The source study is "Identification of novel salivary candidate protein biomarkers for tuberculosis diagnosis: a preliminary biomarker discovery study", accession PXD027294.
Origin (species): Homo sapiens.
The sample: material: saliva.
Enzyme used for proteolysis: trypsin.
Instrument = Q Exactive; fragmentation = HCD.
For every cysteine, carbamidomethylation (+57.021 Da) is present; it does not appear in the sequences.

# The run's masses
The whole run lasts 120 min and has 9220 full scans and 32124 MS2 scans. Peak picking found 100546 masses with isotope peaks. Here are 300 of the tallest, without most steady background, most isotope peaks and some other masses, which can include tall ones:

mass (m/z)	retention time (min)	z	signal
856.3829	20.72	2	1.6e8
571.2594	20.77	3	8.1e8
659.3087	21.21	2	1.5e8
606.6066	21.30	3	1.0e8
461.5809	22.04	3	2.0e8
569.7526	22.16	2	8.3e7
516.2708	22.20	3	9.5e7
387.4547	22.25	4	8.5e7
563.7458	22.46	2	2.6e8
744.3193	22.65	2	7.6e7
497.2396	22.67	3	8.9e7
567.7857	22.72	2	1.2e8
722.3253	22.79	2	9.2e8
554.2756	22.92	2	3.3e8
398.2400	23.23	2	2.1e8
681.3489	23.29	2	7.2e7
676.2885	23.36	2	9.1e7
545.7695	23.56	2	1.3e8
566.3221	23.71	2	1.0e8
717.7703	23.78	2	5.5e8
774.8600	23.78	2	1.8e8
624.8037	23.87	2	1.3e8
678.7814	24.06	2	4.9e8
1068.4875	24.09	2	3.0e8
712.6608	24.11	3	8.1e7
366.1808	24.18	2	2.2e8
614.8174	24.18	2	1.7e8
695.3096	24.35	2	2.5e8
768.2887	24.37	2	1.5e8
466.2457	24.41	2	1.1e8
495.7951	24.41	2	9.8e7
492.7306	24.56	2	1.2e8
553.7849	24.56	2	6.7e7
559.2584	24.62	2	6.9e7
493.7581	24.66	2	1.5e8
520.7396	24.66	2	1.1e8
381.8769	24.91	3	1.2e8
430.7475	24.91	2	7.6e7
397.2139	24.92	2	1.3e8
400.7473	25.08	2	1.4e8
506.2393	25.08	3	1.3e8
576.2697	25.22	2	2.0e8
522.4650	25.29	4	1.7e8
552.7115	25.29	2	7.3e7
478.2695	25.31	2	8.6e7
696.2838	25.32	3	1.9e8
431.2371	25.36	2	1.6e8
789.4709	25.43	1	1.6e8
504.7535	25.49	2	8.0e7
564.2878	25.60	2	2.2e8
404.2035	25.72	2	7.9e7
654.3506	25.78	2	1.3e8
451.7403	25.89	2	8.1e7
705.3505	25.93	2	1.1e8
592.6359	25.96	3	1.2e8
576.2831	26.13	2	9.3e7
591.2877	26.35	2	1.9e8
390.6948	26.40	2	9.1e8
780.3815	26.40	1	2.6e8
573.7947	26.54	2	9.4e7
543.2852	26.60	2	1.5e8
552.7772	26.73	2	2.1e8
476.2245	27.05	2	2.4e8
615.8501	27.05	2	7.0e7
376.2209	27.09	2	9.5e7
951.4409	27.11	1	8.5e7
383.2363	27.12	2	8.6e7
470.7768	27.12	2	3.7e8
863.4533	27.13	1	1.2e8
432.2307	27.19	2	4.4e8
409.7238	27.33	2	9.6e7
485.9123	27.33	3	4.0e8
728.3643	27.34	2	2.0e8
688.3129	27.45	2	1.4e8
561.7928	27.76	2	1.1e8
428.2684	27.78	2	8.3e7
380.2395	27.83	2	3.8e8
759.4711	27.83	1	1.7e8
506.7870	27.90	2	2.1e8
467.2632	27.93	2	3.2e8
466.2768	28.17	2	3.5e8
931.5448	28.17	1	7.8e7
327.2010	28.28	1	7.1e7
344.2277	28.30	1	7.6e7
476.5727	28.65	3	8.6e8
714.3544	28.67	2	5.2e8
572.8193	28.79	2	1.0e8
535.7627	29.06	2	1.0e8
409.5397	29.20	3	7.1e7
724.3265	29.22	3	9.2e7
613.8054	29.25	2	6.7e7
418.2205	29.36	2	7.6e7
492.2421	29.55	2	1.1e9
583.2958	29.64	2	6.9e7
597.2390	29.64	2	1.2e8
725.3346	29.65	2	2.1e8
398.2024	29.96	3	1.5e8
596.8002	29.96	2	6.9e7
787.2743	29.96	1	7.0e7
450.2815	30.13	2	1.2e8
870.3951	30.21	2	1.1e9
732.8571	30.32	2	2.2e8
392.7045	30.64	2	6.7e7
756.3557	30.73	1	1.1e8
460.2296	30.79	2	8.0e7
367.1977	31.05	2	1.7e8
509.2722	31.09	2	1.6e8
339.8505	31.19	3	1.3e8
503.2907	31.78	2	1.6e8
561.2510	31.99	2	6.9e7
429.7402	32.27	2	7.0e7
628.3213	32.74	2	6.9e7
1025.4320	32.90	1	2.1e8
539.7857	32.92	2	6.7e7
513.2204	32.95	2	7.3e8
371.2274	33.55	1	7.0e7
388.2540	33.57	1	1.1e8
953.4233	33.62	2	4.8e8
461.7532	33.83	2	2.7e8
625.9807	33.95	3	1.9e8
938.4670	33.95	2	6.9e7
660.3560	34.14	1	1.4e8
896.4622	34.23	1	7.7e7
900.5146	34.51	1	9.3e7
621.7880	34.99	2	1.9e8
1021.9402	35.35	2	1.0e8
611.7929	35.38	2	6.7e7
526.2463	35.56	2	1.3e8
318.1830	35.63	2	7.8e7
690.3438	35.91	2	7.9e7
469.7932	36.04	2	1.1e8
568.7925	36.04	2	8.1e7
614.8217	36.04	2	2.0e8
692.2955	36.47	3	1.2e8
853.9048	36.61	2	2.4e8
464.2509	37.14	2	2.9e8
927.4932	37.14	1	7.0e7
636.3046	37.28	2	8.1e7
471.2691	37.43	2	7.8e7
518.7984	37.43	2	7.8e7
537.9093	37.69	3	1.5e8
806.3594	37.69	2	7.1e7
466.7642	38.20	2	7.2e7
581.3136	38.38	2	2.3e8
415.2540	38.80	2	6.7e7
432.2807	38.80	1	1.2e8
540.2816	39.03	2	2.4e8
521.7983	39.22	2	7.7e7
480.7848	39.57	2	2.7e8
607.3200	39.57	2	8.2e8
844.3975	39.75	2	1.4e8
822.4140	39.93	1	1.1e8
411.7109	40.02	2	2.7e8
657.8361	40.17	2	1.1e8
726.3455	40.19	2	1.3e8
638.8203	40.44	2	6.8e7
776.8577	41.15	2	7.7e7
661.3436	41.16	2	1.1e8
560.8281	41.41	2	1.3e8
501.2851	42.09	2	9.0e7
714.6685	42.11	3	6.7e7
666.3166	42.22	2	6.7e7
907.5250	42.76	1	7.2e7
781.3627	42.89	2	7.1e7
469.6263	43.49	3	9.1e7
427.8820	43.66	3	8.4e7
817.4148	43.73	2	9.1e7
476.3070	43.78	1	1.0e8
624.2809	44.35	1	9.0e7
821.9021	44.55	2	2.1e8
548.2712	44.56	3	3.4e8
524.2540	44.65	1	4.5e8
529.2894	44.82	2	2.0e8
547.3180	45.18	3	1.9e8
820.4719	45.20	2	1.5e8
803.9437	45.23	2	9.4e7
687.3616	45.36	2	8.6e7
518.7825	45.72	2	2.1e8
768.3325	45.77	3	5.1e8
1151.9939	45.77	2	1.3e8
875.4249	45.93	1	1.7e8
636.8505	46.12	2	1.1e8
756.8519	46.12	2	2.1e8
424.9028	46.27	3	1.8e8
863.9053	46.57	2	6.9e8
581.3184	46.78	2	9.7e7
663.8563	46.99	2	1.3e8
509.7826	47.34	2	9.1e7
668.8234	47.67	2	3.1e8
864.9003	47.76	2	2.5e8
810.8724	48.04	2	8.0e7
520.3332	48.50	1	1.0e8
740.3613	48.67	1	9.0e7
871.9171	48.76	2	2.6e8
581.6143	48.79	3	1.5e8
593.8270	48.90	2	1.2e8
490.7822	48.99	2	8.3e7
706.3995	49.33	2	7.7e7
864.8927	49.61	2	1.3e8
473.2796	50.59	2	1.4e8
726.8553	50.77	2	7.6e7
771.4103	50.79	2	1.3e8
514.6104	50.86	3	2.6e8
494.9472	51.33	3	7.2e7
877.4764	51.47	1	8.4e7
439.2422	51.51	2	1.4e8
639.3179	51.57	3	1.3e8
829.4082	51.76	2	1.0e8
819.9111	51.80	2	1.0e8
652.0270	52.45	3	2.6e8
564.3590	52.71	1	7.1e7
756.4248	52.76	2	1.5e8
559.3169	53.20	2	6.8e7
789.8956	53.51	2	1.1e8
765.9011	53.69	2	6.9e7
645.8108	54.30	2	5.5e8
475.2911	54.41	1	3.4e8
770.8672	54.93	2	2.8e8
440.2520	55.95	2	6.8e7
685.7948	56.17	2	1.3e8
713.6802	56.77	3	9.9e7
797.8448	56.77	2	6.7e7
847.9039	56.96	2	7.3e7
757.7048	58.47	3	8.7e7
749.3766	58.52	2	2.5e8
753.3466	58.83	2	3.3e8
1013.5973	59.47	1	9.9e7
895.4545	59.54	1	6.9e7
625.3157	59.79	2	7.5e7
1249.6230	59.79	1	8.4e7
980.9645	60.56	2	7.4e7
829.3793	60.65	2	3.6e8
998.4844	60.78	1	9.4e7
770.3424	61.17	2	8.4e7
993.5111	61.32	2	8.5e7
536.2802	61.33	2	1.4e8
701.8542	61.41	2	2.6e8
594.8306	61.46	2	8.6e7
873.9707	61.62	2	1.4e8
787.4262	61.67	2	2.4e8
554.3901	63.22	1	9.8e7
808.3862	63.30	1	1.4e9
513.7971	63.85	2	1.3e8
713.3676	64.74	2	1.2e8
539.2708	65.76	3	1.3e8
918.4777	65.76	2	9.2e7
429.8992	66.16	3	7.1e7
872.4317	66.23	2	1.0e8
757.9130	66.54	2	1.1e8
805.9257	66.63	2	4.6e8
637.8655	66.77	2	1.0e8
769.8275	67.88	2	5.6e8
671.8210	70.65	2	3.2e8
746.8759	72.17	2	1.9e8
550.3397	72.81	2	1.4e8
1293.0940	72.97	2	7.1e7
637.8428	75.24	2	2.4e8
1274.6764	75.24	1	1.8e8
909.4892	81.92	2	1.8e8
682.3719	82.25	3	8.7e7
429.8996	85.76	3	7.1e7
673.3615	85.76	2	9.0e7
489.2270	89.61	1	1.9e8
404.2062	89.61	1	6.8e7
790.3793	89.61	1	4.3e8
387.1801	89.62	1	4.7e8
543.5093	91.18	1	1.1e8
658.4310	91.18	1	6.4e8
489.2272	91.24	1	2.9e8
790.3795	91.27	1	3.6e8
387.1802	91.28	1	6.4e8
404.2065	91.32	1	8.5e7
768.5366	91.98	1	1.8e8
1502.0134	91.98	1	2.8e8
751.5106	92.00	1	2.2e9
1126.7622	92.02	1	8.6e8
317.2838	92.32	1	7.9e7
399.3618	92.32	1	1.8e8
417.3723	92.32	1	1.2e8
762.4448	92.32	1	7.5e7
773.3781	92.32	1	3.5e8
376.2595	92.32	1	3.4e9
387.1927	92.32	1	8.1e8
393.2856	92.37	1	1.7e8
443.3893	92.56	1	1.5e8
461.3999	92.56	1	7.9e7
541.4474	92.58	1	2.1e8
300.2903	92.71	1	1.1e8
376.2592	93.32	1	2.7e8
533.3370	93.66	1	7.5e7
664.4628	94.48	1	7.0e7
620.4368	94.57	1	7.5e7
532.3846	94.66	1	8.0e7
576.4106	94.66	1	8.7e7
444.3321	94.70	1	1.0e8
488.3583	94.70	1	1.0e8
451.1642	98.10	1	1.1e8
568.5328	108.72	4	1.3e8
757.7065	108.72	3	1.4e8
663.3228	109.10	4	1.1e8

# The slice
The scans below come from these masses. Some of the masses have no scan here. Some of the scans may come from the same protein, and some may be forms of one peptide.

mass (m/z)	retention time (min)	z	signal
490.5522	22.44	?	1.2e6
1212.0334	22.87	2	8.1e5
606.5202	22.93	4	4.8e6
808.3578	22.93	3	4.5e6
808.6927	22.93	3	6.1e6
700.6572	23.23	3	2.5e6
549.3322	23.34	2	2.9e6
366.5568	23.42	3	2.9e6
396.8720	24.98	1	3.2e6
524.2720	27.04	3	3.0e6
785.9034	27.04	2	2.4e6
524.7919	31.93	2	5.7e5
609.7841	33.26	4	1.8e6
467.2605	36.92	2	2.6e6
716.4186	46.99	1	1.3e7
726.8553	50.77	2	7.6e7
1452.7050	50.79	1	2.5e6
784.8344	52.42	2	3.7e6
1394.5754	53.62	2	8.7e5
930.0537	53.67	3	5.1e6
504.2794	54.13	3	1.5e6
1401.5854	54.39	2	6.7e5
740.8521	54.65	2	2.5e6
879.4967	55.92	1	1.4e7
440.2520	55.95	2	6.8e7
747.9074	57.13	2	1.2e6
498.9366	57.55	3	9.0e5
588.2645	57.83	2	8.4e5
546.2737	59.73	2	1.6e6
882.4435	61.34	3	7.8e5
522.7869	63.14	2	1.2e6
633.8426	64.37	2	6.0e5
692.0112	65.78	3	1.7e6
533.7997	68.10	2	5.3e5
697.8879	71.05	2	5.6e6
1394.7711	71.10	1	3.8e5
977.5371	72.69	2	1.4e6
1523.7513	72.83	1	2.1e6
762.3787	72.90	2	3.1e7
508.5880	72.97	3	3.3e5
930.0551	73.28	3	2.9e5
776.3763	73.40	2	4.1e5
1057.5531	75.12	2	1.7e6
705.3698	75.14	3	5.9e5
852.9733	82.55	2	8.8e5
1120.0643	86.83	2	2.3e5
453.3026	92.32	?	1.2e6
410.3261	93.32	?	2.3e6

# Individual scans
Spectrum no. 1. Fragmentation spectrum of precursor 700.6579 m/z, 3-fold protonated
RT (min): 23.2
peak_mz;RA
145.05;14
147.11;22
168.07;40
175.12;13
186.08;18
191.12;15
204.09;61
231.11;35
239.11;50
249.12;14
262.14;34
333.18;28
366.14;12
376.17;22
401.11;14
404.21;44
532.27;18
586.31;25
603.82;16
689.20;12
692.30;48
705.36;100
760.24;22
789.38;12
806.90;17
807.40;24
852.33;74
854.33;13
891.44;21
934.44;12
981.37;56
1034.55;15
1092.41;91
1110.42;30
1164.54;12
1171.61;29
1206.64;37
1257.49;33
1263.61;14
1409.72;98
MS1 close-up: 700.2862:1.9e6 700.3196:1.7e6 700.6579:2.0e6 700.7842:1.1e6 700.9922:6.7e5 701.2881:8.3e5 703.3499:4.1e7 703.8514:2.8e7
Match: THHWN(+892.32)ITAVK at M+1 - probable
Source protein: Alpha-2-macroglobulin-like protein 1 (A2ML1, A8K2U0)
Assigned peaks:
147.11,y1
168.07,HexNAc-2H2O
186.08,HexNAc-H2O
204.09,HexNAc
239.11,b2
366.14,HexHexNAc
376.17,b3
603.82,Y0^2+
705.36,Y1^2+
789.38,b6
806.90,Y2^2+
807.40,Y2^2+ iso1
1206.64,Y0
1409.72,Y1

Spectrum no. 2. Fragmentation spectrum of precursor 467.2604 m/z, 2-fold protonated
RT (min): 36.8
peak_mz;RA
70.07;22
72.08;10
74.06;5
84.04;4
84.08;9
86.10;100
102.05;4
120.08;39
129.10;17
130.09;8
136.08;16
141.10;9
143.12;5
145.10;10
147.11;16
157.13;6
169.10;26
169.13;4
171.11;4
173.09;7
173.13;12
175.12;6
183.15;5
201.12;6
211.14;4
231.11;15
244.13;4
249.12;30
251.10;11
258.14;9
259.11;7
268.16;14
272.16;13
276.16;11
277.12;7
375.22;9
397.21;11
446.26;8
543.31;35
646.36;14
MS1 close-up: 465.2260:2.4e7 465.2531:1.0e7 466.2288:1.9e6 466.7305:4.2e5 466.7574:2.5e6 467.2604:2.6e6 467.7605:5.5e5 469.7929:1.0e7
Match: TAALLEMGK - unlikely
Source protein: Alpha-2-macroglobulin-like protein 1 (A2ML1, A8K2U0), if the peptide is right
Assigned peaks:
74.06,a1
84.04,imm. E-18
84.08,imm. K-17
86.10,imm. L/I
102.05,imm. E
129.10,y1-18
130.09,y1-17
145.10,a2
147.11,y1
173.09,b2
244.13,b3

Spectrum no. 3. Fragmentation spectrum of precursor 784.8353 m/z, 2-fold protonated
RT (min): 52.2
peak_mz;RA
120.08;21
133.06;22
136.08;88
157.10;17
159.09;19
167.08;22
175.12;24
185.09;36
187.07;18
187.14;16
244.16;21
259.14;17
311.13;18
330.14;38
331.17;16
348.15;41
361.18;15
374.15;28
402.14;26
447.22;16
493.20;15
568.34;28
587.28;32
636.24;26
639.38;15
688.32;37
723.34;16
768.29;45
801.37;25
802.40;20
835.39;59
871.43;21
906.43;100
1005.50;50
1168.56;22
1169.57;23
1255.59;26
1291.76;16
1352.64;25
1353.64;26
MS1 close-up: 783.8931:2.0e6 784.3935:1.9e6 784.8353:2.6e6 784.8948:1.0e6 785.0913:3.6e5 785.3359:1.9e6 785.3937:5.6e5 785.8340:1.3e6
Match: WMAGNQLPSGCYAN - possible
Source protein: Alpha-2-macroglobulin-like protein 1 (A2ML1, A8K2U0), if the peptide is right
Assigned peaks:
133.06,y1
136.08,imm. Y
159.09,imm. W
187.07,y2-17
768.29,y7
801.37,b7

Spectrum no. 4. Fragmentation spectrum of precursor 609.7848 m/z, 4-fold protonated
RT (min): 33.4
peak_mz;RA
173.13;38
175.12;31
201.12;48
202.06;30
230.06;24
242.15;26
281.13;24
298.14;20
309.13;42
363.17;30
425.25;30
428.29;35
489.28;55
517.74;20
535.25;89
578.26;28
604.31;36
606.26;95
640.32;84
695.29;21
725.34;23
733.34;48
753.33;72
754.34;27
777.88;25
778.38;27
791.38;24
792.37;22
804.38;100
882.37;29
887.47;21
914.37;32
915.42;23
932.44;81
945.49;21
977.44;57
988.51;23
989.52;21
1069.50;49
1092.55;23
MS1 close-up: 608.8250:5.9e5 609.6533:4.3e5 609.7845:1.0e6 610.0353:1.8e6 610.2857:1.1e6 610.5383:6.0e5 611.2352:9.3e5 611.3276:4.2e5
Match: GGGHPEAFESSTPLHQAEDSQVR - confident
Source protein: Alpha-2-macroglobulin-like protein 1 (A2ML1, A8K2U0)
Assigned peaks:
175.12,y1
281.13,a4
298.14,int. PEA
309.13,b4
489.28,y4
535.25,y9^2+
604.31,y5
606.26,b7
640.32,y11^2+
725.34,a8
733.34,y6
753.33,b8
777.88,y14^2+
778.38,y14^2+ iso1
804.38,y7
882.37,b9
915.42,y8-17
932.44,y8
1069.50,y9

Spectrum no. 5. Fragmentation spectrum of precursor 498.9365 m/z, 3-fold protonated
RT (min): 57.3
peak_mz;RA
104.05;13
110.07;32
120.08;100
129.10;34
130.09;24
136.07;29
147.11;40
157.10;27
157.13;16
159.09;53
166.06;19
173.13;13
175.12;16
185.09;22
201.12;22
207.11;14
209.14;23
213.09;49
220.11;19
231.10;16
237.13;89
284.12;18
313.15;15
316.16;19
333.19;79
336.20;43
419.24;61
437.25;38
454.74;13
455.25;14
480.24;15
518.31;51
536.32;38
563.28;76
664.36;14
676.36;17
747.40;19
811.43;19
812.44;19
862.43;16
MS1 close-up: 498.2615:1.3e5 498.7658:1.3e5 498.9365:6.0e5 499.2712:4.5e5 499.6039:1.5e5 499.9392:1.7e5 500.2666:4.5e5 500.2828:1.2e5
Match: VHVTVPDAITEWK - confident
Source protein: Alpha-2-macroglobulin-like protein 1 (A2ML1, A8K2U0)
Assigned peaks:
110.07,imm. H
129.10,y1-18
130.09,y1-17
147.11,y1
159.09,imm. W
173.13,int. VT-28
185.09,int. PD-28
201.12,int. VT
209.14,a2
213.09,int. PD
231.10,int. TE
237.13,b2
284.12,int. PDA
316.16,y2-17
333.19,y2
336.20,b3
419.24,b4-18
437.25,b4
480.24,y8^2+
518.31,b5-18
536.32,b5
563.28,y4
676.36,y5
747.40,y6
862.43,y7

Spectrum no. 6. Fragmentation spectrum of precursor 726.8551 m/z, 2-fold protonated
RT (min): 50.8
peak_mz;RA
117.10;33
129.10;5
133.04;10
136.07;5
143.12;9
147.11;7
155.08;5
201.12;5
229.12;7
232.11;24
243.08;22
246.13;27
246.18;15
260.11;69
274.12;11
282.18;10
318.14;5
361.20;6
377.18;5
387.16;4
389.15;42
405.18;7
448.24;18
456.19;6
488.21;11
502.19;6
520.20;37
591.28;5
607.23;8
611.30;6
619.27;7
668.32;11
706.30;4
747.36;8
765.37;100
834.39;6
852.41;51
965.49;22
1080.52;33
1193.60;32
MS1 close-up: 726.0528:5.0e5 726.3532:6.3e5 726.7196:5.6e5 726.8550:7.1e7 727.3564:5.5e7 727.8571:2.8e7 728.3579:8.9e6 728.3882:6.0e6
Match: VCLDLSPGYSDVK - confident
Source protein: Alpha-2-macroglobulin-like protein 1 (A2ML1, A8K2U0)
Assigned peaks:
129.10,y1-18
133.04,imm. C(cam)
136.07,imm. Y
147.11,y1
155.08,int. PG
201.12,int. LS
229.12,int. LD
232.11,a2
246.13,int. CL-28
246.18,y2
260.11,b2
274.12,int. CL
318.14,int. PGY
361.20,y3
389.15,int. CLD
405.18,int. SPGY
448.24,y4
488.21,b4
520.20,int. PGYSD
611.30,y5
619.27,int. PGYSDV
668.32,y6
747.36,y7-18
765.37,y7
834.39,y8-18
852.41,y8
965.49,y9
1080.52,y10
1193.60,y11

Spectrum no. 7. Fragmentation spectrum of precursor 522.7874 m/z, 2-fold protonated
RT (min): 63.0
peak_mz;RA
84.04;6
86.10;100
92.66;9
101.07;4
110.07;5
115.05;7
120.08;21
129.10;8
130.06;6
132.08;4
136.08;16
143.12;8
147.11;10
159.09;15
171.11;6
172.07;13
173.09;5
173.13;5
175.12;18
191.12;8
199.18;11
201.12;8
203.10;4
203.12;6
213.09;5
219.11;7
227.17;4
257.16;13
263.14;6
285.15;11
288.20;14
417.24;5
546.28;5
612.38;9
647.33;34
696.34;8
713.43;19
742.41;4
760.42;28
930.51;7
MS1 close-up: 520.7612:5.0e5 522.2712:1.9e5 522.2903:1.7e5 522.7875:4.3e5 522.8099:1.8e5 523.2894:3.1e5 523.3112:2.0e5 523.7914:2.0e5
Match: (+43.01)-AGLLTEEIR - probable
Source protein: Alpha-2-macroglobulin-like protein 1 (A2ML1, A8K2U0)
Assigned peaks:
84.04,imm. E-18
86.10,imm. L/I
115.05,b1
143.12,int. GL-28
171.11,int. GL
172.07,b2
175.12,y1
199.18,int. LL-28
227.17,int. LL
257.16,a3
285.15,b3
288.20,y2
417.24,y3
546.28,y4
647.33,y5
742.41,y6-18
760.42,y6
930.51,y8

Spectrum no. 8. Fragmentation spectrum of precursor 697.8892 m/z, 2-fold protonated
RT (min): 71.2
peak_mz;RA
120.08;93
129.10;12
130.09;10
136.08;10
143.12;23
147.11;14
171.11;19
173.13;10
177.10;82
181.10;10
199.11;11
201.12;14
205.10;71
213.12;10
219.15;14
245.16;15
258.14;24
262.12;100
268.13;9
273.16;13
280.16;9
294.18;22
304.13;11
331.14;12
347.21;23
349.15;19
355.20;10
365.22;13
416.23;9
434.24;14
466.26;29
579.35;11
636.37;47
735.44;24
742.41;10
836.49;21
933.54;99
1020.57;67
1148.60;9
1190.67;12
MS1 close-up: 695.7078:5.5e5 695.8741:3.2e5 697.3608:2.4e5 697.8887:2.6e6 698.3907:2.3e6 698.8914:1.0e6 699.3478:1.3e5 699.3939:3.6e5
Match: GFGLSPTVGLTAFK - confident
Source protein: Alpha-2-macroglobulin-like protein 1 (A2ML1, A8K2U0)
Assigned peaks:
120.08,imm. F
129.10,y1-18
130.09,y1-17
143.12,int. GL-28
147.11,y1
171.11,int. GL
173.13,int. LS-28
177.10,a2
181.10,int. PT-18
199.11,int. PT
201.12,int. LS
205.10,b2
258.14,int. GLS
262.12,b3
294.18,y2
347.21,y3-18
355.20,int. GLSP
365.22,y3
466.26,y4
579.35,y5
636.37,y6
735.44,y7
836.49,y8
933.54,y9
1020.57,y10
1190.67,y12

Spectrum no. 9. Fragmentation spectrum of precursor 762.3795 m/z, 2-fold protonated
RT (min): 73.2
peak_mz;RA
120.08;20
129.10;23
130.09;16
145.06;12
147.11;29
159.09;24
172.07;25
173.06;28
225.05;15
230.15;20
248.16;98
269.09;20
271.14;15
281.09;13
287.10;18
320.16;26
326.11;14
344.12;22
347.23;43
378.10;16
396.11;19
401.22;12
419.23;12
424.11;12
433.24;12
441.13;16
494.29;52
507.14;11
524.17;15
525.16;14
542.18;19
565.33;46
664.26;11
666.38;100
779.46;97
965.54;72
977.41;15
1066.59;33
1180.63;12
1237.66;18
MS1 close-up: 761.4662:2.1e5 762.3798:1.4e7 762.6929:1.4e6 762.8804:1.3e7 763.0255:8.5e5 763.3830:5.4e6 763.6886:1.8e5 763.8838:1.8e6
Match: DGNGNTWLTAFVTK - confident
Source protein: Alpha-2-macroglobulin-like protein 1 (A2ML1, A8K2U0)
Assigned peaks:
120.08,imm. F
129.10,y1-18
130.09,y1-17
145.06,a2
147.11,y1
159.09,imm. W
172.07,int. GN
173.06,b2
230.15,y2-18
248.16,y2
269.09,b3-18
287.10,b3
320.16,int. TAF
326.11,b4-18
344.12,b4
347.23,y3
401.22,int. TWL
419.23,int. TAFV
433.24,int. LTAF
441.13,b5-17
494.29,y4
542.18,b6-17
565.33,y5
666.38,y6
779.46,y7
965.54,y8
1066.59,y9
1180.63,y10
1237.66,y11

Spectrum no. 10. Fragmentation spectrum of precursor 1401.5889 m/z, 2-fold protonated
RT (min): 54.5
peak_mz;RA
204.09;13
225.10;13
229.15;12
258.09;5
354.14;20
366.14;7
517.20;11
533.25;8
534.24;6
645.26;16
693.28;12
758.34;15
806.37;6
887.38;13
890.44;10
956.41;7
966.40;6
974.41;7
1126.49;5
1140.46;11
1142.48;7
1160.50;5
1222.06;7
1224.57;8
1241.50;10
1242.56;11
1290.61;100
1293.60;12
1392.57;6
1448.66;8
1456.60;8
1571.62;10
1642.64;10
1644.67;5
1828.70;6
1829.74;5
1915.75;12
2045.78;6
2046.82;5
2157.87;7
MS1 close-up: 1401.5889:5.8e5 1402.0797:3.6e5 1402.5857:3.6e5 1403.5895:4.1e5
Match: none found

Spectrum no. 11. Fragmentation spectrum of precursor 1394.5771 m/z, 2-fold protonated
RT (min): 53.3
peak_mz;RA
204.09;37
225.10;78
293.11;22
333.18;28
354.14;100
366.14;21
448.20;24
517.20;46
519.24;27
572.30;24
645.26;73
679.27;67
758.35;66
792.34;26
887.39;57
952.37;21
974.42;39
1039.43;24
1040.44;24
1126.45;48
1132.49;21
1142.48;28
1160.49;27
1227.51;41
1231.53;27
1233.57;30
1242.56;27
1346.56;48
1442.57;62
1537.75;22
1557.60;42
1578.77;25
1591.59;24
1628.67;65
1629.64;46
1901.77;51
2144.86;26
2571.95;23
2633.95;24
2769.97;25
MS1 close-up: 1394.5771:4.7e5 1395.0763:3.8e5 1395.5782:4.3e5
Match: SHEYQLESWADSQTSSCLCADDAK - confident
Source protein: Alpha-2-macroglobulin-like protein 1 (A2ML1, A8K2U0)
Assigned peaks:
225.10,b2
293.11,int. EY
333.18,y3
354.14,b3
448.20,y4
517.20,b4
519.24,y5
645.26,b5
679.27,y6
758.35,b6
792.34,y7
887.39,b7
952.37,y8
974.42,b8
1039.43,y9
1040.44,y9 iso1
1126.45,y10
1142.48,b9-18
1160.49,b9
1227.51,y11
1231.53,b10
1346.56,b11
1442.57,y13
1557.60,y14
1628.67,y15
1901.77,y17

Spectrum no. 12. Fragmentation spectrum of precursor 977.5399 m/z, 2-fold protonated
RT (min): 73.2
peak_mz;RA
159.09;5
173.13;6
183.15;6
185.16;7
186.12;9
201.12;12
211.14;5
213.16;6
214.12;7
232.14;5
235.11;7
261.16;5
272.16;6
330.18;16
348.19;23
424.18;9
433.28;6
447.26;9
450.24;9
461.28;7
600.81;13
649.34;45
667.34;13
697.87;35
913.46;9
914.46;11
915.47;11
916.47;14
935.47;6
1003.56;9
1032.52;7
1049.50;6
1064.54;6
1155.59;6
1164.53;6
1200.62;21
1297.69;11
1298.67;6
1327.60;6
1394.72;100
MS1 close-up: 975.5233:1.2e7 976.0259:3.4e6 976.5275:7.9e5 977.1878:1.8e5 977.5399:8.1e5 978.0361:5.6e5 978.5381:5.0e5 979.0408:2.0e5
Match: ISFLVPPPAGGTEEVATIR - probable
Source protein: Alpha-2-macroglobulin-like protein 1 (A2ML1, A8K2U0)
Assigned peaks:
173.13,a2
185.16,int. LV-28
201.12,b2
213.16,int. LV
235.11,int. SF
261.16,int. FL
272.16,int. VAT
330.18,b3-18
348.19,b3
433.28,a4
447.26,int. SFLV
461.28,b4
600.81,y12^2+
649.34,y13^2+
697.87,y14^2+
1032.52,y10
1200.62,y12
1394.72,y14

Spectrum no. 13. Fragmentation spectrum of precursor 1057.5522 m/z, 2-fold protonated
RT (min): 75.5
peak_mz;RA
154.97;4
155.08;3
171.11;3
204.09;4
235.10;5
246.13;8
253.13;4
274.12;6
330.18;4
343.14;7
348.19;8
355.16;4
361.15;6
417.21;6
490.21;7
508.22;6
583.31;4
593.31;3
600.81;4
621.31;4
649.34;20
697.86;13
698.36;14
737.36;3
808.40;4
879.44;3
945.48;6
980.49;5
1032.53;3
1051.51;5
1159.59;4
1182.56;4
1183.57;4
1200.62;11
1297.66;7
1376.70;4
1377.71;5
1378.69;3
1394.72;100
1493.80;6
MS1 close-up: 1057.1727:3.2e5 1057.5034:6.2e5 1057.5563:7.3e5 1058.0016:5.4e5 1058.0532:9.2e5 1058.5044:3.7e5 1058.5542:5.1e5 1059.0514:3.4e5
Compared with scan 12, the neutral mass is about 160.02 Da heavier. Recurring here: that scan's y10, y12, y12^2+, y13^2+, y14 and y14^2+. Moved by the same mass: that scan's b2 to 361.15 (b3 here), b3 to 508.22 (b4 here), b4 to 621.31 (b5 here).
Match: CISFLVPPPAGGTEEVATIR - probable
Source protein: Alpha-2-macroglobulin-like protein 1 (A2ML1, A8K2U0)
Assigned peaks:
171.11,int. VA
246.13,a2
274.12,b2
330.18,int. ISF-18
343.14,b3-18
348.19,int. ISF
361.15,b3
490.21,b4-18
508.22,b4
593.31,a5
600.81,y12^2+
621.31,b5
649.34,y13^2+
697.86,y14^2+
698.36,y14^2+ iso1
1032.53,y10
1200.62,y12
1297.66,b13
1376.70,y14-18
1377.71,y14-17
1394.72,y14
1493.80,y15

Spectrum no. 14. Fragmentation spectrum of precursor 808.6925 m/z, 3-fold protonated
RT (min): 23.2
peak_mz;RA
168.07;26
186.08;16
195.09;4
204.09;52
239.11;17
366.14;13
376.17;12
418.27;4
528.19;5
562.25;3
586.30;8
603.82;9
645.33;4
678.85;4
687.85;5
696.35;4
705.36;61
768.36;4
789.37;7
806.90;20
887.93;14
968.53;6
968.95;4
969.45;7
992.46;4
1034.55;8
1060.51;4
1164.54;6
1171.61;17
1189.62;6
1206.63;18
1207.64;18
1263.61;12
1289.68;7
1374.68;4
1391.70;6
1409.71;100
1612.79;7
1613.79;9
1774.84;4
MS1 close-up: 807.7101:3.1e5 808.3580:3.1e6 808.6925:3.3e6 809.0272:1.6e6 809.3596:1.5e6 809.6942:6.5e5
Match: THHWN(+1216.42)ITAVK at M+1 - probable
Source protein: Alpha-2-macroglobulin-like protein 1 (A2ML1, A8K2U0)
Assigned peaks:
168.07,HexNAc-2H2O
186.08,HexNAc-H2O
204.09,HexNAc
239.11,b2
366.14,HexHexNAc
376.17,b3
418.27,y4
528.19,Hex2HexNAc
562.25,b4
603.82,Y0^2+
705.36,Y1^2+
789.37,b6
806.90,Y2^2+
887.93,Y3^2+
968.53,y8
968.95,Y4^2+
969.45,Y4^2+ iso1
1206.63,Y0
1207.64,Y0 iso1
1409.71,Y1
1612.79,Y2
1613.79,Y2 iso1
1774.84,Y3

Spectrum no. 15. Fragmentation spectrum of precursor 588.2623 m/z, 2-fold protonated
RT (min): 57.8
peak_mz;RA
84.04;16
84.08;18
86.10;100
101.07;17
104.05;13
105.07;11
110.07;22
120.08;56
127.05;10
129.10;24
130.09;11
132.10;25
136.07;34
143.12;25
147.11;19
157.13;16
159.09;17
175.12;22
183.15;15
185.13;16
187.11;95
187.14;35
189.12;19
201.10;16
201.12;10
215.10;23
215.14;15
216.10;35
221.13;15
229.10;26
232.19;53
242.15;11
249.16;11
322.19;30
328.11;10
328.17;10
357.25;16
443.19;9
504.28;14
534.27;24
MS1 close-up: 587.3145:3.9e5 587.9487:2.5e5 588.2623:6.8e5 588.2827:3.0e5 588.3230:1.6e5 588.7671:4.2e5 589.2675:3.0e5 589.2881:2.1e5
Match: no peptide assigned

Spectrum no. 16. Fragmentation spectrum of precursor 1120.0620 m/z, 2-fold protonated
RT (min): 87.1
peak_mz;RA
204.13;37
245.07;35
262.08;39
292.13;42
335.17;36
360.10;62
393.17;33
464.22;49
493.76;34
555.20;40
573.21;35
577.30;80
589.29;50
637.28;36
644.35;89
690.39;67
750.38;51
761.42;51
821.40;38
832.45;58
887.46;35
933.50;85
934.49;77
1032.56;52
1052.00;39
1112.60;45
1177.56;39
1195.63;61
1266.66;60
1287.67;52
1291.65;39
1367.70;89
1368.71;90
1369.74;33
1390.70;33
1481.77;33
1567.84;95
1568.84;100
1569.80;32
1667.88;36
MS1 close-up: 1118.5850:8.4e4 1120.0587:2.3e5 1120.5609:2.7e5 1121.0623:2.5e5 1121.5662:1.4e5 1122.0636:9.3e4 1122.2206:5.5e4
Match: GGVDDEVSLTAYVTAALLEMGK - confident
Source protein: Alpha-2-macroglobulin-like protein 1 (A2ML1, A8K2U0)
Assigned peaks:
204.13,y2
335.17,y3
360.10,int. DDE
464.22,y4
555.20,b6-18
573.21,b6
577.30,y5
690.39,y6
761.42,y7
832.45,y8
933.50,y9
1032.56,y10
1195.63,y11
1266.66,y12
1367.70,y13
1567.84,y15
1568.84,y15 iso1

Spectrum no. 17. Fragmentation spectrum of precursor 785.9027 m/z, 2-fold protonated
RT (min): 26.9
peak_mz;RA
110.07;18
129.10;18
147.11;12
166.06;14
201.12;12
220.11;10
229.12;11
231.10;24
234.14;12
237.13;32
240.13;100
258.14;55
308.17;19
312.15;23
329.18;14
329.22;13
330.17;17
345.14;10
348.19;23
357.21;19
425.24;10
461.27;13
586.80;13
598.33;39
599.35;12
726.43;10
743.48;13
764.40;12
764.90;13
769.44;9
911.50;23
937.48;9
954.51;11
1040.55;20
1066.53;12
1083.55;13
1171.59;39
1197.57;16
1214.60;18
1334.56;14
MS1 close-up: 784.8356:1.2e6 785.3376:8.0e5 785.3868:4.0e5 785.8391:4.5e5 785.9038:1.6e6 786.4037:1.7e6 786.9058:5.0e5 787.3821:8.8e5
Match: GSLVMEGQK(+43.01)HLNSK - probable
Source protein: Alpha-2-macroglobulin-like protein 1 (A2ML1, A8K2U0)
Assigned peaks:
110.07,imm. H
129.10,y1-18
147.11,y1
201.12,int. SL
234.14,y2
240.13,b3-18
258.14,b3
329.22,a4
348.19,y3
357.21,b4
461.27,y4
598.33,y5
769.44,y6
937.48,y8-17
954.51,y8
1066.53,y9-17
1083.55,y9
1197.57,y10-17
1214.60,y10

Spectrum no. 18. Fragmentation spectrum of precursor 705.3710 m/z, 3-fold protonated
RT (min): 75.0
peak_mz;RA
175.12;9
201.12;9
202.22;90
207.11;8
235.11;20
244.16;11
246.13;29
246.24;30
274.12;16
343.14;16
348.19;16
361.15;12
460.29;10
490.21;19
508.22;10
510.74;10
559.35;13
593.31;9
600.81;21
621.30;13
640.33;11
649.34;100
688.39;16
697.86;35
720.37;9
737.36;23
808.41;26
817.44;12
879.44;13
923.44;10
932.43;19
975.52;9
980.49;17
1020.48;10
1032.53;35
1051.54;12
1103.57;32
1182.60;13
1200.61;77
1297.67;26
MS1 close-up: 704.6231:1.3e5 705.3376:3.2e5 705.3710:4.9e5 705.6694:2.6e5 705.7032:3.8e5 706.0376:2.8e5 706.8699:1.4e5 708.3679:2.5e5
Same neutral mass as scan 13, at another charge and at about the same time. Recurring here: that scan's b4, b5, b13, y10, y12, y12^2+, y13^2+ and y14^2+.
Match: CISFLVPPPAGGTEEVATIR - confident
Source protein: Alpha-2-macroglobulin-like protein 1 (A2ML1, A8K2U0)
Assigned peaks:
175.12,y1
201.12,int. IS
207.11,int. SF-28
235.11,int. SF
246.13,a2
274.12,b2
343.14,b3-18
348.19,int. ISF
361.15,b3
460.29,y4
490.21,b4-18
508.22,b4
559.35,y5
593.31,a5
600.81,y12^2+
621.30,b5
640.33,y13-18^2+
649.34,y13^2+
688.39,y6
697.86,y14^2+
720.37,b6
817.44,b7
975.52,y9
1032.53,y10
1103.57,y11
1182.60,y12-18
1200.61,y12
1297.67,b13

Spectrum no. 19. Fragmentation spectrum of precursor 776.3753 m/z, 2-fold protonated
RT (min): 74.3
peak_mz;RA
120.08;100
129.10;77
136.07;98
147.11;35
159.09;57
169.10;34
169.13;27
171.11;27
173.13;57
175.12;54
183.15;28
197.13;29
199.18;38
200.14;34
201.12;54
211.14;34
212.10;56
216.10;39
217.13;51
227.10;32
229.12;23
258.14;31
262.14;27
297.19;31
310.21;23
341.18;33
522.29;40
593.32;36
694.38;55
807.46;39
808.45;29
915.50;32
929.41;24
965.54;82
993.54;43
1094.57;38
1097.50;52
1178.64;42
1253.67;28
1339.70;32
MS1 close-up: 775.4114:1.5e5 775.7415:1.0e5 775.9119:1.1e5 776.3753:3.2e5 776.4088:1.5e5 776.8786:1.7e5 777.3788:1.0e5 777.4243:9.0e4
Against scan 9, this peptide measures about 27.99 Da heavier. The peaks in common include that scan's y1. Shifted by that mass: scan 9's y4 to 522.29, y5 to 593.32, y6 to 694.38, y7 to 807.46, y8 to 993.54.
Match: DGNGNTWLTAFVT(+27.99)K - probable
Source protein: Alpha-2-macroglobulin-like protein 1 (A2ML1, A8K2U0)
Assigned peaks:
120.08,imm. F
129.10,y1-18
147.11,y1
159.09,imm. W
258.14,y2-18
522.29,y4
593.32,y5
694.38,y6
807.46,y7
993.54,y8
1094.57,y9

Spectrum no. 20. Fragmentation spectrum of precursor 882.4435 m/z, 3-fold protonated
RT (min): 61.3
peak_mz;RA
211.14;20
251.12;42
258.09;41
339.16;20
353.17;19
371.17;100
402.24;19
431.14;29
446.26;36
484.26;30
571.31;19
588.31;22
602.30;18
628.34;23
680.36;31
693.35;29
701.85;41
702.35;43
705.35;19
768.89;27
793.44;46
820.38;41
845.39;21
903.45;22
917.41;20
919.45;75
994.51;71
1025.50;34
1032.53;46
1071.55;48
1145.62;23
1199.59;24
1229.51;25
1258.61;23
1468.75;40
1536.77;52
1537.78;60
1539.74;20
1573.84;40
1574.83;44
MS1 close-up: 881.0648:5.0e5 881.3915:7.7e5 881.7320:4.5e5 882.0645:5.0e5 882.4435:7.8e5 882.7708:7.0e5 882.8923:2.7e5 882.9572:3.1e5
Match: QGNGTFVQTDKPLYTPGQQVYFR at M+1 - possible; or QGN(+0.98)GTFVQTDKPLYTPGQQVYFR - unlikely
Source protein: Alpha-2-macroglobulin-like protein 1 (A2ML1, A8K2U0), if the peptide is right
Assigned peaks (top candidate):
994.51,y8
1071.55,b20-18^2+
1258.61,y10
1468.75,y12

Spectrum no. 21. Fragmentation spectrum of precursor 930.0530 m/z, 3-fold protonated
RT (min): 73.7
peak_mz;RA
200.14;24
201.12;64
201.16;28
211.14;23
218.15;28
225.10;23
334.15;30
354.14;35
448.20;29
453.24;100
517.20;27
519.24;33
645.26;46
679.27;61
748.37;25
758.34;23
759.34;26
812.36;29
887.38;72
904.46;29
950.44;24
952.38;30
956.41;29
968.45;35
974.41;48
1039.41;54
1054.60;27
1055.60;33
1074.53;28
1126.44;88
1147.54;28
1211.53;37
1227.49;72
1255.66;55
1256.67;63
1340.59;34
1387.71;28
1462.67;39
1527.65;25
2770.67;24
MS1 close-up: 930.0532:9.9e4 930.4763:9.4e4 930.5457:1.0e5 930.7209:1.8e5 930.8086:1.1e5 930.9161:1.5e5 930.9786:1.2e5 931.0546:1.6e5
The same neutral mass as scan 11, in a different charge state, but 20 min later. Recurring here: that scan's b8, y4, y5, y6, y8, y9, y10 and y11.
Match: SHEYQLESWADSQTSSCLCADDAK - confident
Source protein: Alpha-2-macroglobulin-like protein 1 (A2ML1, A8K2U0)
Assigned peaks:
200.14,y2-18
201.12,y2-17
218.15,y2
225.10,b2
354.14,b3
448.20,y4
517.20,b4
519.24,y5
645.26,b5
679.27,y6
758.34,b6
887.38,b7
952.38,y8
956.41,b8-18
974.41,b8
1039.41,y9
1126.44,y10
1227.49,y11

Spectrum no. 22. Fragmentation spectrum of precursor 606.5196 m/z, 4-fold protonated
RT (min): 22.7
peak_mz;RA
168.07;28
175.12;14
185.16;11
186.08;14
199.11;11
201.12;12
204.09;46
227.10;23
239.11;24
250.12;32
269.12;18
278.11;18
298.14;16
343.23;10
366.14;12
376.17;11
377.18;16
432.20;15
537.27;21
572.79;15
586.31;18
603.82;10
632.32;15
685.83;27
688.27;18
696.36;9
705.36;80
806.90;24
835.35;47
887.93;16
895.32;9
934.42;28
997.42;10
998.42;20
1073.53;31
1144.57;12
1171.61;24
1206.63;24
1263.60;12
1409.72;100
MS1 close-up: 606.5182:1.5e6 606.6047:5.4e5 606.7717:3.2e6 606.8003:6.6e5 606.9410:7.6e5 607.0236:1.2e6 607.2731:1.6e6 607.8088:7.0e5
Match: THHWN(+1216.42)ITAVK - probable
Source protein: Alpha-2-macroglobulin-like protein 1 (A2ML1, A8K2U0)
Assigned peaks:
168.07,HexNAc-2H2O
186.08,HexNAc-H2O
201.12,y4-17^2+
204.09,HexNAc
239.11,b2
366.14,HexHexNAc
376.17,b3
603.82,Y0^2+
705.36,Y1^2+
806.90,Y2^2+
887.93,Y3^2+
1206.63,Y0
1409.72,Y1

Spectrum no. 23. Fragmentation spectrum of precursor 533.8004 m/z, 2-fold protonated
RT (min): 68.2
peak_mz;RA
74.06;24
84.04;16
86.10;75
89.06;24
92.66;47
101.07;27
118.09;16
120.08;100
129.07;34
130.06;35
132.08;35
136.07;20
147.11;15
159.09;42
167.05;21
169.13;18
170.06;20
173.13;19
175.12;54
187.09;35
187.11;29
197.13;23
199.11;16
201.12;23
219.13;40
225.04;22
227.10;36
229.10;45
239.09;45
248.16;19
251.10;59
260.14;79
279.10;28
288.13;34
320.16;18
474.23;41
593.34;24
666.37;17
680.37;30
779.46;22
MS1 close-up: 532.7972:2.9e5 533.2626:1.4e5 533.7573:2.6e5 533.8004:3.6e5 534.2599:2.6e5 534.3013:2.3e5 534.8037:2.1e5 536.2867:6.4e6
Match: TWLTAFVTK - possible
Source protein: Alpha-2-macroglobulin-like protein 1 (A2ML1, A8K2U0), if the peptide is right
Assigned peaks:
74.06,a1
86.10,imm. L/I
120.08,imm. F
147.11,y1
159.09,imm. W
248.16,y2
260.14,a2
288.13,b2
320.16,int. TAF
666.37,y6
779.46,y7

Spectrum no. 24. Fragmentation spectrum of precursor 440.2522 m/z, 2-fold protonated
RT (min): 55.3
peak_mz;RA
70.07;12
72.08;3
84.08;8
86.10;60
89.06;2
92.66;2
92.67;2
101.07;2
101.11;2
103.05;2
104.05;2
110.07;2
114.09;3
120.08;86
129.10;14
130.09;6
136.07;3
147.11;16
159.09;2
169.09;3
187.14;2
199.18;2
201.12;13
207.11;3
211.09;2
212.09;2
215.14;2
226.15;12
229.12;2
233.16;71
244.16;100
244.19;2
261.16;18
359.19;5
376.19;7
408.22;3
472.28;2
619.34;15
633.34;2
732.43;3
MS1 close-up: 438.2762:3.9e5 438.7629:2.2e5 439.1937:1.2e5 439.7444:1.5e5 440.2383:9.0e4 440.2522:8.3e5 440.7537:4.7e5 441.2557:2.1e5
Match: FIFIDPK - confident
Source protein: Alpha-2-macroglobulin-like protein 1 (A2ML1, A8K2U0)
Assigned peaks:
70.07,imm. P
84.08,imm. K-17
86.10,imm. L/I
101.11,imm. K
120.08,imm. F
129.10,y1-18
130.09,y1-17
147.11,y1
201.12,int. ID-28
226.15,y2-18
229.12,int. ID
233.16,a2
244.16,y2
261.16,b2
359.19,y3
376.19,int. FID
408.22,b3
472.28,y4
619.34,y5
732.43,y6

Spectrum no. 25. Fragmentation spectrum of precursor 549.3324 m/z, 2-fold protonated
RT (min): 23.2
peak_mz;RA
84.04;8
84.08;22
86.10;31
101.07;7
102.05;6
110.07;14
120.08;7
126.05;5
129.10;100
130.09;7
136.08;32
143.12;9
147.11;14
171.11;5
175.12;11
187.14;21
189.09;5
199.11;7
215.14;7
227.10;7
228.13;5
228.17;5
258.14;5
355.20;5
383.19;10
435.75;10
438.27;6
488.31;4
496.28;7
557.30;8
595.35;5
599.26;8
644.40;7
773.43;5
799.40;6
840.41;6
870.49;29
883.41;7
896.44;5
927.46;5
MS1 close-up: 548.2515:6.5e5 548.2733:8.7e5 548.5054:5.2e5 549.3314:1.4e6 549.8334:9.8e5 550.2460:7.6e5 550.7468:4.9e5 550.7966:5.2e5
Match: VKPEGVLVEK - confident
Source protein: Alpha-2-macroglobulin-like protein 1 (A2ML1, A8K2U0)
Assigned peaks:
84.04,imm. E-18
84.08,imm. K-17
86.10,imm. L/I
102.05,imm. E
129.10,y1-18
130.09,y1-17
147.11,y1
228.17,b2
258.14,y2-18
355.20,int. KPE
383.19,int. PEGV
435.75,y8^2+
488.31,y4
496.28,int. PEGVL
595.35,int. PEGVLV
644.40,y6
773.43,y7
870.49,y8

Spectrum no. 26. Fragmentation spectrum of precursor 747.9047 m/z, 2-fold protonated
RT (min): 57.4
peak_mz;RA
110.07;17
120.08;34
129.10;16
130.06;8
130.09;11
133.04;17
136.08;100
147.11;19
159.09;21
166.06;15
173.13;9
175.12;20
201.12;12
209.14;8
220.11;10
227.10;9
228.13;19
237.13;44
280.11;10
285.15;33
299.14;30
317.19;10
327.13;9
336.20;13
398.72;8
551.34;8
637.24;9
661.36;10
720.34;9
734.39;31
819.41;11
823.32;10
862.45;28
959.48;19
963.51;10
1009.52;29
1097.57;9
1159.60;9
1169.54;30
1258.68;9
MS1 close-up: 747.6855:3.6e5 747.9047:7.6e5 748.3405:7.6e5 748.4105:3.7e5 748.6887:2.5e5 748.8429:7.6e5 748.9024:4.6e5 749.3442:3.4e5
The same neutral mass as scan 5, at another charge and at about the same time. The peaks in common include that scan's b2, b3 and y1.
Match: VHVTVPDAITEWK - likely
Source protein: Alpha-2-macroglobulin-like protein 1 (A2ML1, A8K2U0), if the peptide is right
Assigned peaks:
110.07,imm. H
129.10,y1-18
130.09,y1-17
147.11,y1
159.09,imm. W
209.14,a2
237.13,b2
317.19,b6^2+
336.20,b3
959.48,y8
1159.60,y10
1258.68,y11

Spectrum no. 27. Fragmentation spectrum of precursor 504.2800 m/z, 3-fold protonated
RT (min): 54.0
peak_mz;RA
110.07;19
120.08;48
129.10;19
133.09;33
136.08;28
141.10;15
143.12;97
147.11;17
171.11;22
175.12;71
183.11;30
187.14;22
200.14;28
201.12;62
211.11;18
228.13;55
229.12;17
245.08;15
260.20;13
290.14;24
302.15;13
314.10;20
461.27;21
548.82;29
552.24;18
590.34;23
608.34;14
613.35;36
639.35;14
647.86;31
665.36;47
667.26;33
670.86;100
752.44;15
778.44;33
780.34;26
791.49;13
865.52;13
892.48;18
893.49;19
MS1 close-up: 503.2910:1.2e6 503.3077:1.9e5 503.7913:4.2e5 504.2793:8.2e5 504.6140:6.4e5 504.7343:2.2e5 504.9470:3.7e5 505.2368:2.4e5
Match: AVDES(+27.99)VLLLRPDR - possible
Source protein: Alpha-2-macroglobulin-like protein 1 (A2ML1, A8K2U0), if the peptide is right
Assigned peaks:
143.12,a2
171.11,b2
175.12,y1
290.14,y2
548.82,y9^2+
613.35,y10^2+
639.35,y5-17
670.86,y11^2+
752.44,y6-17
865.52,y7-17

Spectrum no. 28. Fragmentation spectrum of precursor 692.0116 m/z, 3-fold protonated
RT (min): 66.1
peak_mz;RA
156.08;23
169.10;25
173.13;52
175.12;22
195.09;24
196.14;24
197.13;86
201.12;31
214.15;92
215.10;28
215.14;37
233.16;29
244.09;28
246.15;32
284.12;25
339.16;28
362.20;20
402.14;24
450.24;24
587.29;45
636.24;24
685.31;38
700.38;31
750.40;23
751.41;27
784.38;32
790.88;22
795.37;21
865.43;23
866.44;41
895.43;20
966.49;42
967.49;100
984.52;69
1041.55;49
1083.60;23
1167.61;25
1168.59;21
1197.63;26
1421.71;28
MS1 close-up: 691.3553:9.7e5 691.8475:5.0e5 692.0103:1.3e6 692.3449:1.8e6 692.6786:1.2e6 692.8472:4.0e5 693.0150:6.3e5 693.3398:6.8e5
Match: QLPSGCYANVGNLLHTAMK - probable
Source protein: Alpha-2-macroglobulin-like protein 1 (A2ML1, A8K2U0)
Assigned peaks:
214.15,a2
402.14,int. PSGC
450.24,y4
587.29,y5
636.24,int. PSGCYA
700.38,y6
967.49,y9-17
984.52,y9
1083.60,y10
1197.63,y11

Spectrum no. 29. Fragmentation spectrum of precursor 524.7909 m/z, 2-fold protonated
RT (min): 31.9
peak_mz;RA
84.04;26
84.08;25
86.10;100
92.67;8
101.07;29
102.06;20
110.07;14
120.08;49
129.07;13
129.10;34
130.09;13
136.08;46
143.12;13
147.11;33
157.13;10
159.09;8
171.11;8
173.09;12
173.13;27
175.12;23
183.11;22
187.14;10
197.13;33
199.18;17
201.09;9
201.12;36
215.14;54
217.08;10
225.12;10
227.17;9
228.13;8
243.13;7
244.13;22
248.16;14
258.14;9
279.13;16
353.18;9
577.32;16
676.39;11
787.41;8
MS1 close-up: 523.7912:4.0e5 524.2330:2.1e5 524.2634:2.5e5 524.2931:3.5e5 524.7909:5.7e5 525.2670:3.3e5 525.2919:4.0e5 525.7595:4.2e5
Match: none found

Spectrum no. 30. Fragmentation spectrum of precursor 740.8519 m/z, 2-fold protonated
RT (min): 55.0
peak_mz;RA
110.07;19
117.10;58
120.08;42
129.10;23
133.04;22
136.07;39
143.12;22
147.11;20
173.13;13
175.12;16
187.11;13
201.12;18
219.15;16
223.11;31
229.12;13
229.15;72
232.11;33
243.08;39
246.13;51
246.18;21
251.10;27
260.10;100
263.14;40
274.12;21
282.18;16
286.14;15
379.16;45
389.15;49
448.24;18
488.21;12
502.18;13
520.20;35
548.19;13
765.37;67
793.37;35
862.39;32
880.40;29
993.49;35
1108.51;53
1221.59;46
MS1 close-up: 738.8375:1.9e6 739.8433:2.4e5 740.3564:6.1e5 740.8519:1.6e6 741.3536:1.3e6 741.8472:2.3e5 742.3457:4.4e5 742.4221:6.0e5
Against scan 6, the neutral mass is about 27.99 Da heavier. The peaks in common include that scan's b2, b4, y1, y2, y4 and y7. Shifted by that mass: scan 6's y8 to 880.40, y9 to 993.49, y10 to 1108.51, y11 to 1221.59.
Match: VCLDLS(+27.99)PGYSDVK - probable
Source protein: Alpha-2-macroglobulin-like protein 1 (A2ML1, A8K2U0)
Assigned peaks:
129.10,y1-18
133.04,imm. C(cam)
136.07,imm. Y
147.11,y1
223.11,int. YS-28
229.15,y2-17
232.11,a2
246.13,int. CL-28
246.18,y2
251.10,int. YS
260.10,b2
274.12,int. CL
389.15,int. CLD
448.24,y4
488.21,b4
520.20,int. PGYSD
765.37,y7
862.39,y8-18
880.40,y8
993.49,y9
1108.51,y10
1221.59,y11

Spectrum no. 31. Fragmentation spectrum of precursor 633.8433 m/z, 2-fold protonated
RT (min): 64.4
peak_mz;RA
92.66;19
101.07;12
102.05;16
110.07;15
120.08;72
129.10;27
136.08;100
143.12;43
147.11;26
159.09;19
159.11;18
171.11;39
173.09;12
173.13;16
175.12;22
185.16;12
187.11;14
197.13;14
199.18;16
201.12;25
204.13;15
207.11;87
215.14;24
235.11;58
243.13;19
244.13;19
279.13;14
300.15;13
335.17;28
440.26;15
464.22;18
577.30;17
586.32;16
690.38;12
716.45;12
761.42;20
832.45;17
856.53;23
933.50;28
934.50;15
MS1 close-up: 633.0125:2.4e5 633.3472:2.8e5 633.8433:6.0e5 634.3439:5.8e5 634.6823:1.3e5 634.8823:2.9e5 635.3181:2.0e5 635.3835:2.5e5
Relative to scan 16, the neutral mass is about 972.44 Da lighter. Shared peaks include scan 16's y2, y3, y4, y7, y8 and y9.
Match: AYVTAALLEMGK - confident
Source protein: Alpha-2-macroglobulin-like protein 1 (A2ML1, A8K2U0)
Assigned peaks:
102.05,imm. E
129.10,y1-18
136.08,imm. Y
147.11,y1
173.09,int. TA
173.13,int. VT-28
187.11,y2-17
201.12,int. VT
204.13,y2
207.11,a2
215.14,int. LE-28
235.11,b2
243.13,int. LE
244.13,int. TAA
335.17,y3
464.22,y4
577.30,b6
690.38,b7
761.42,y7
832.45,y8
933.50,y9

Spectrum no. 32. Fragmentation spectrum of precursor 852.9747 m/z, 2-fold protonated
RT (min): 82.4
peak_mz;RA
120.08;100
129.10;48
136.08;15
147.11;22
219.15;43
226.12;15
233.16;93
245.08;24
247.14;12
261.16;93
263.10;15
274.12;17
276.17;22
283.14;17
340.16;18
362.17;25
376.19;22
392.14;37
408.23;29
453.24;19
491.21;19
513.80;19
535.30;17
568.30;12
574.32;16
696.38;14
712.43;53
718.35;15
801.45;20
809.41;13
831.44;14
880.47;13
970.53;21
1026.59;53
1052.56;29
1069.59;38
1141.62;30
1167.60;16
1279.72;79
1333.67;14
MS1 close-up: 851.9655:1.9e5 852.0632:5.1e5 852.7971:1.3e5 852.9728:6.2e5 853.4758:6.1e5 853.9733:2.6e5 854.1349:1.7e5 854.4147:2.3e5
Match: FIFIDPK(+43.01)NIQDALK - possible
Source protein: Alpha-2-macroglobulin-like protein 1 (A2ML1, A8K2U0), if the peptide is right
Assigned peaks:
120.08,imm. F
129.10,y1-18
147.11,y1
233.16,a2
261.16,b2
376.19,int. FID
408.23,b3
535.30,y9^2+
574.32,y5
801.45,y7
1052.56,y9-17
1069.59,y9
1167.60,y10-17

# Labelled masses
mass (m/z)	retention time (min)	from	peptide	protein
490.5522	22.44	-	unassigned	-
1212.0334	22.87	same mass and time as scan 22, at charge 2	THHWN(+1216.42)ITAVK	A2ML1
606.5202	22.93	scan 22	THHWN(+1216.42)ITAVK	A2ML1
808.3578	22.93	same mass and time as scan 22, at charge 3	THHWN(+1216.42)ITAVK	A2ML1
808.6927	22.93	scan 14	THHWN(+1216.42)ITAVK at M+1	A2ML1
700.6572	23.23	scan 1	THHWN(+892.32)ITAVK at M+1	A2ML1
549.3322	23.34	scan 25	VKPEGVLVEK	A2ML1
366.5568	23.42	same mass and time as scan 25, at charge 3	VKPEGVLVEK	A2ML1
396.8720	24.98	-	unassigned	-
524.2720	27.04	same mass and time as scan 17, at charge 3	GSLVMEGQK(+43.01)HLNSK	A2ML1
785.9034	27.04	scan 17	GSLVMEGQK(+43.01)HLNSK	A2ML1
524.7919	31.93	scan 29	unassigned	-
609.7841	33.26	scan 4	GGGHPEAFESSTPLHQAEDSQVR	A2ML1
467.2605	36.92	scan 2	TAALLEMGK (only a guess)	A2ML1, if the peptide is right
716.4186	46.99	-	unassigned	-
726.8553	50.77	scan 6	VCLDLSPGYSDVK	A2ML1
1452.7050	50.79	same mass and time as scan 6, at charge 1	VCLDLSPGYSDVK	A2ML1
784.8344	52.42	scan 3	WMAGNQLPSGCYAN (uncertain)	A2ML1, if the peptide is right
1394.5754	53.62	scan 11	SHEYQLESWADSQTSSCLCADDAK	A2ML1
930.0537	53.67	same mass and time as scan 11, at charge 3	SHEYQLESWADSQTSSCLCADDAK	A2ML1
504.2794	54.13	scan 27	AVDES(+27.99)VLLLRPDR (only a guess)	A2ML1, if the peptide is right
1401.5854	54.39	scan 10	unassigned	-
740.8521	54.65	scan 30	VCLDLS(+27.99)PGYSDVK	A2ML1
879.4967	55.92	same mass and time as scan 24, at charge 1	FIFIDPK	A2ML1
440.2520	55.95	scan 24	FIFIDPK	A2ML1
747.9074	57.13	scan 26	VHVTVPDAITEWK (uncertain)	A2ML1, if the peptide is right
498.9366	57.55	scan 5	VHVTVPDAITEWK	A2ML1
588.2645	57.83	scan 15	unassigned	-
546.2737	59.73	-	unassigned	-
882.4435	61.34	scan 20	QGNGTFVQTDKPLYTPGQQVYFR at M+1 (only a guess)	A2ML1, if the peptide is right
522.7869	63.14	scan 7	(+43.01)-AGLLTEEIR	A2ML1
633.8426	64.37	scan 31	AYVTAALLEMGK	A2ML1
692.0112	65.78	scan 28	QLPSGCYANVGNLLHTAMK	A2ML1
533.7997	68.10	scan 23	TWLTAFVTK (only a guess)	A2ML1, if the peptide is right
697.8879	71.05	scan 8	GFGLSPTVGLTAFK	A2ML1
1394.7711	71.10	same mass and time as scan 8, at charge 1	GFGLSPTVGLTAFK	A2ML1
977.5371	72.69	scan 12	ISFLVPPPAGGTEEVATIR	A2ML1
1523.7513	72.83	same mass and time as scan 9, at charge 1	DGNGNTWLTAFVTK	A2ML1
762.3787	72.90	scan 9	DGNGNTWLTAFVTK	A2ML1
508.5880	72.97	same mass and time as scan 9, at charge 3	DGNGNTWLTAFVTK	A2ML1
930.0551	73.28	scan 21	SHEYQLESWADSQTSSCLCADDAK	A2ML1
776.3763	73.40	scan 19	DGNGNTWLTAFVT(+27.99)K	A2ML1
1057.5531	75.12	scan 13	CISFLVPPPAGGTEEVATIR	A2ML1
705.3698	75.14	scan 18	CISFLVPPPAGGTEEVATIR	A2ML1
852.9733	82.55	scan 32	FIFIDPK(+43.01)NIQDALK (only a guess)	A2ML1, if the peptide is right
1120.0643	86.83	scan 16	GGVDDEVSLTAYVTAALLEMGK	A2ML1
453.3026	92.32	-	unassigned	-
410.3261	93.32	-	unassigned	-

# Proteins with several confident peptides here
- Scans 1, 4, 5, 6, 7, 8, 9, 11, 12, 13, 14, 16, 17, 18, 19, 21, 22, 24, 25, 28, 30 and 31: 16 peptides of Alpha-2-macroglobulin-like protein 1 (A2ML1, A8K2U0). These scans cover residues 39-51, 78-97, 497-510, 708-730, 752-764, 775-788, 829-862, 903-912, 991-999, 1030-1043, 1051-1057 and 1070-1110 of its 1454 residues. Scans 2, 3, 20, 23, 26, 27 and 32 may belong here too.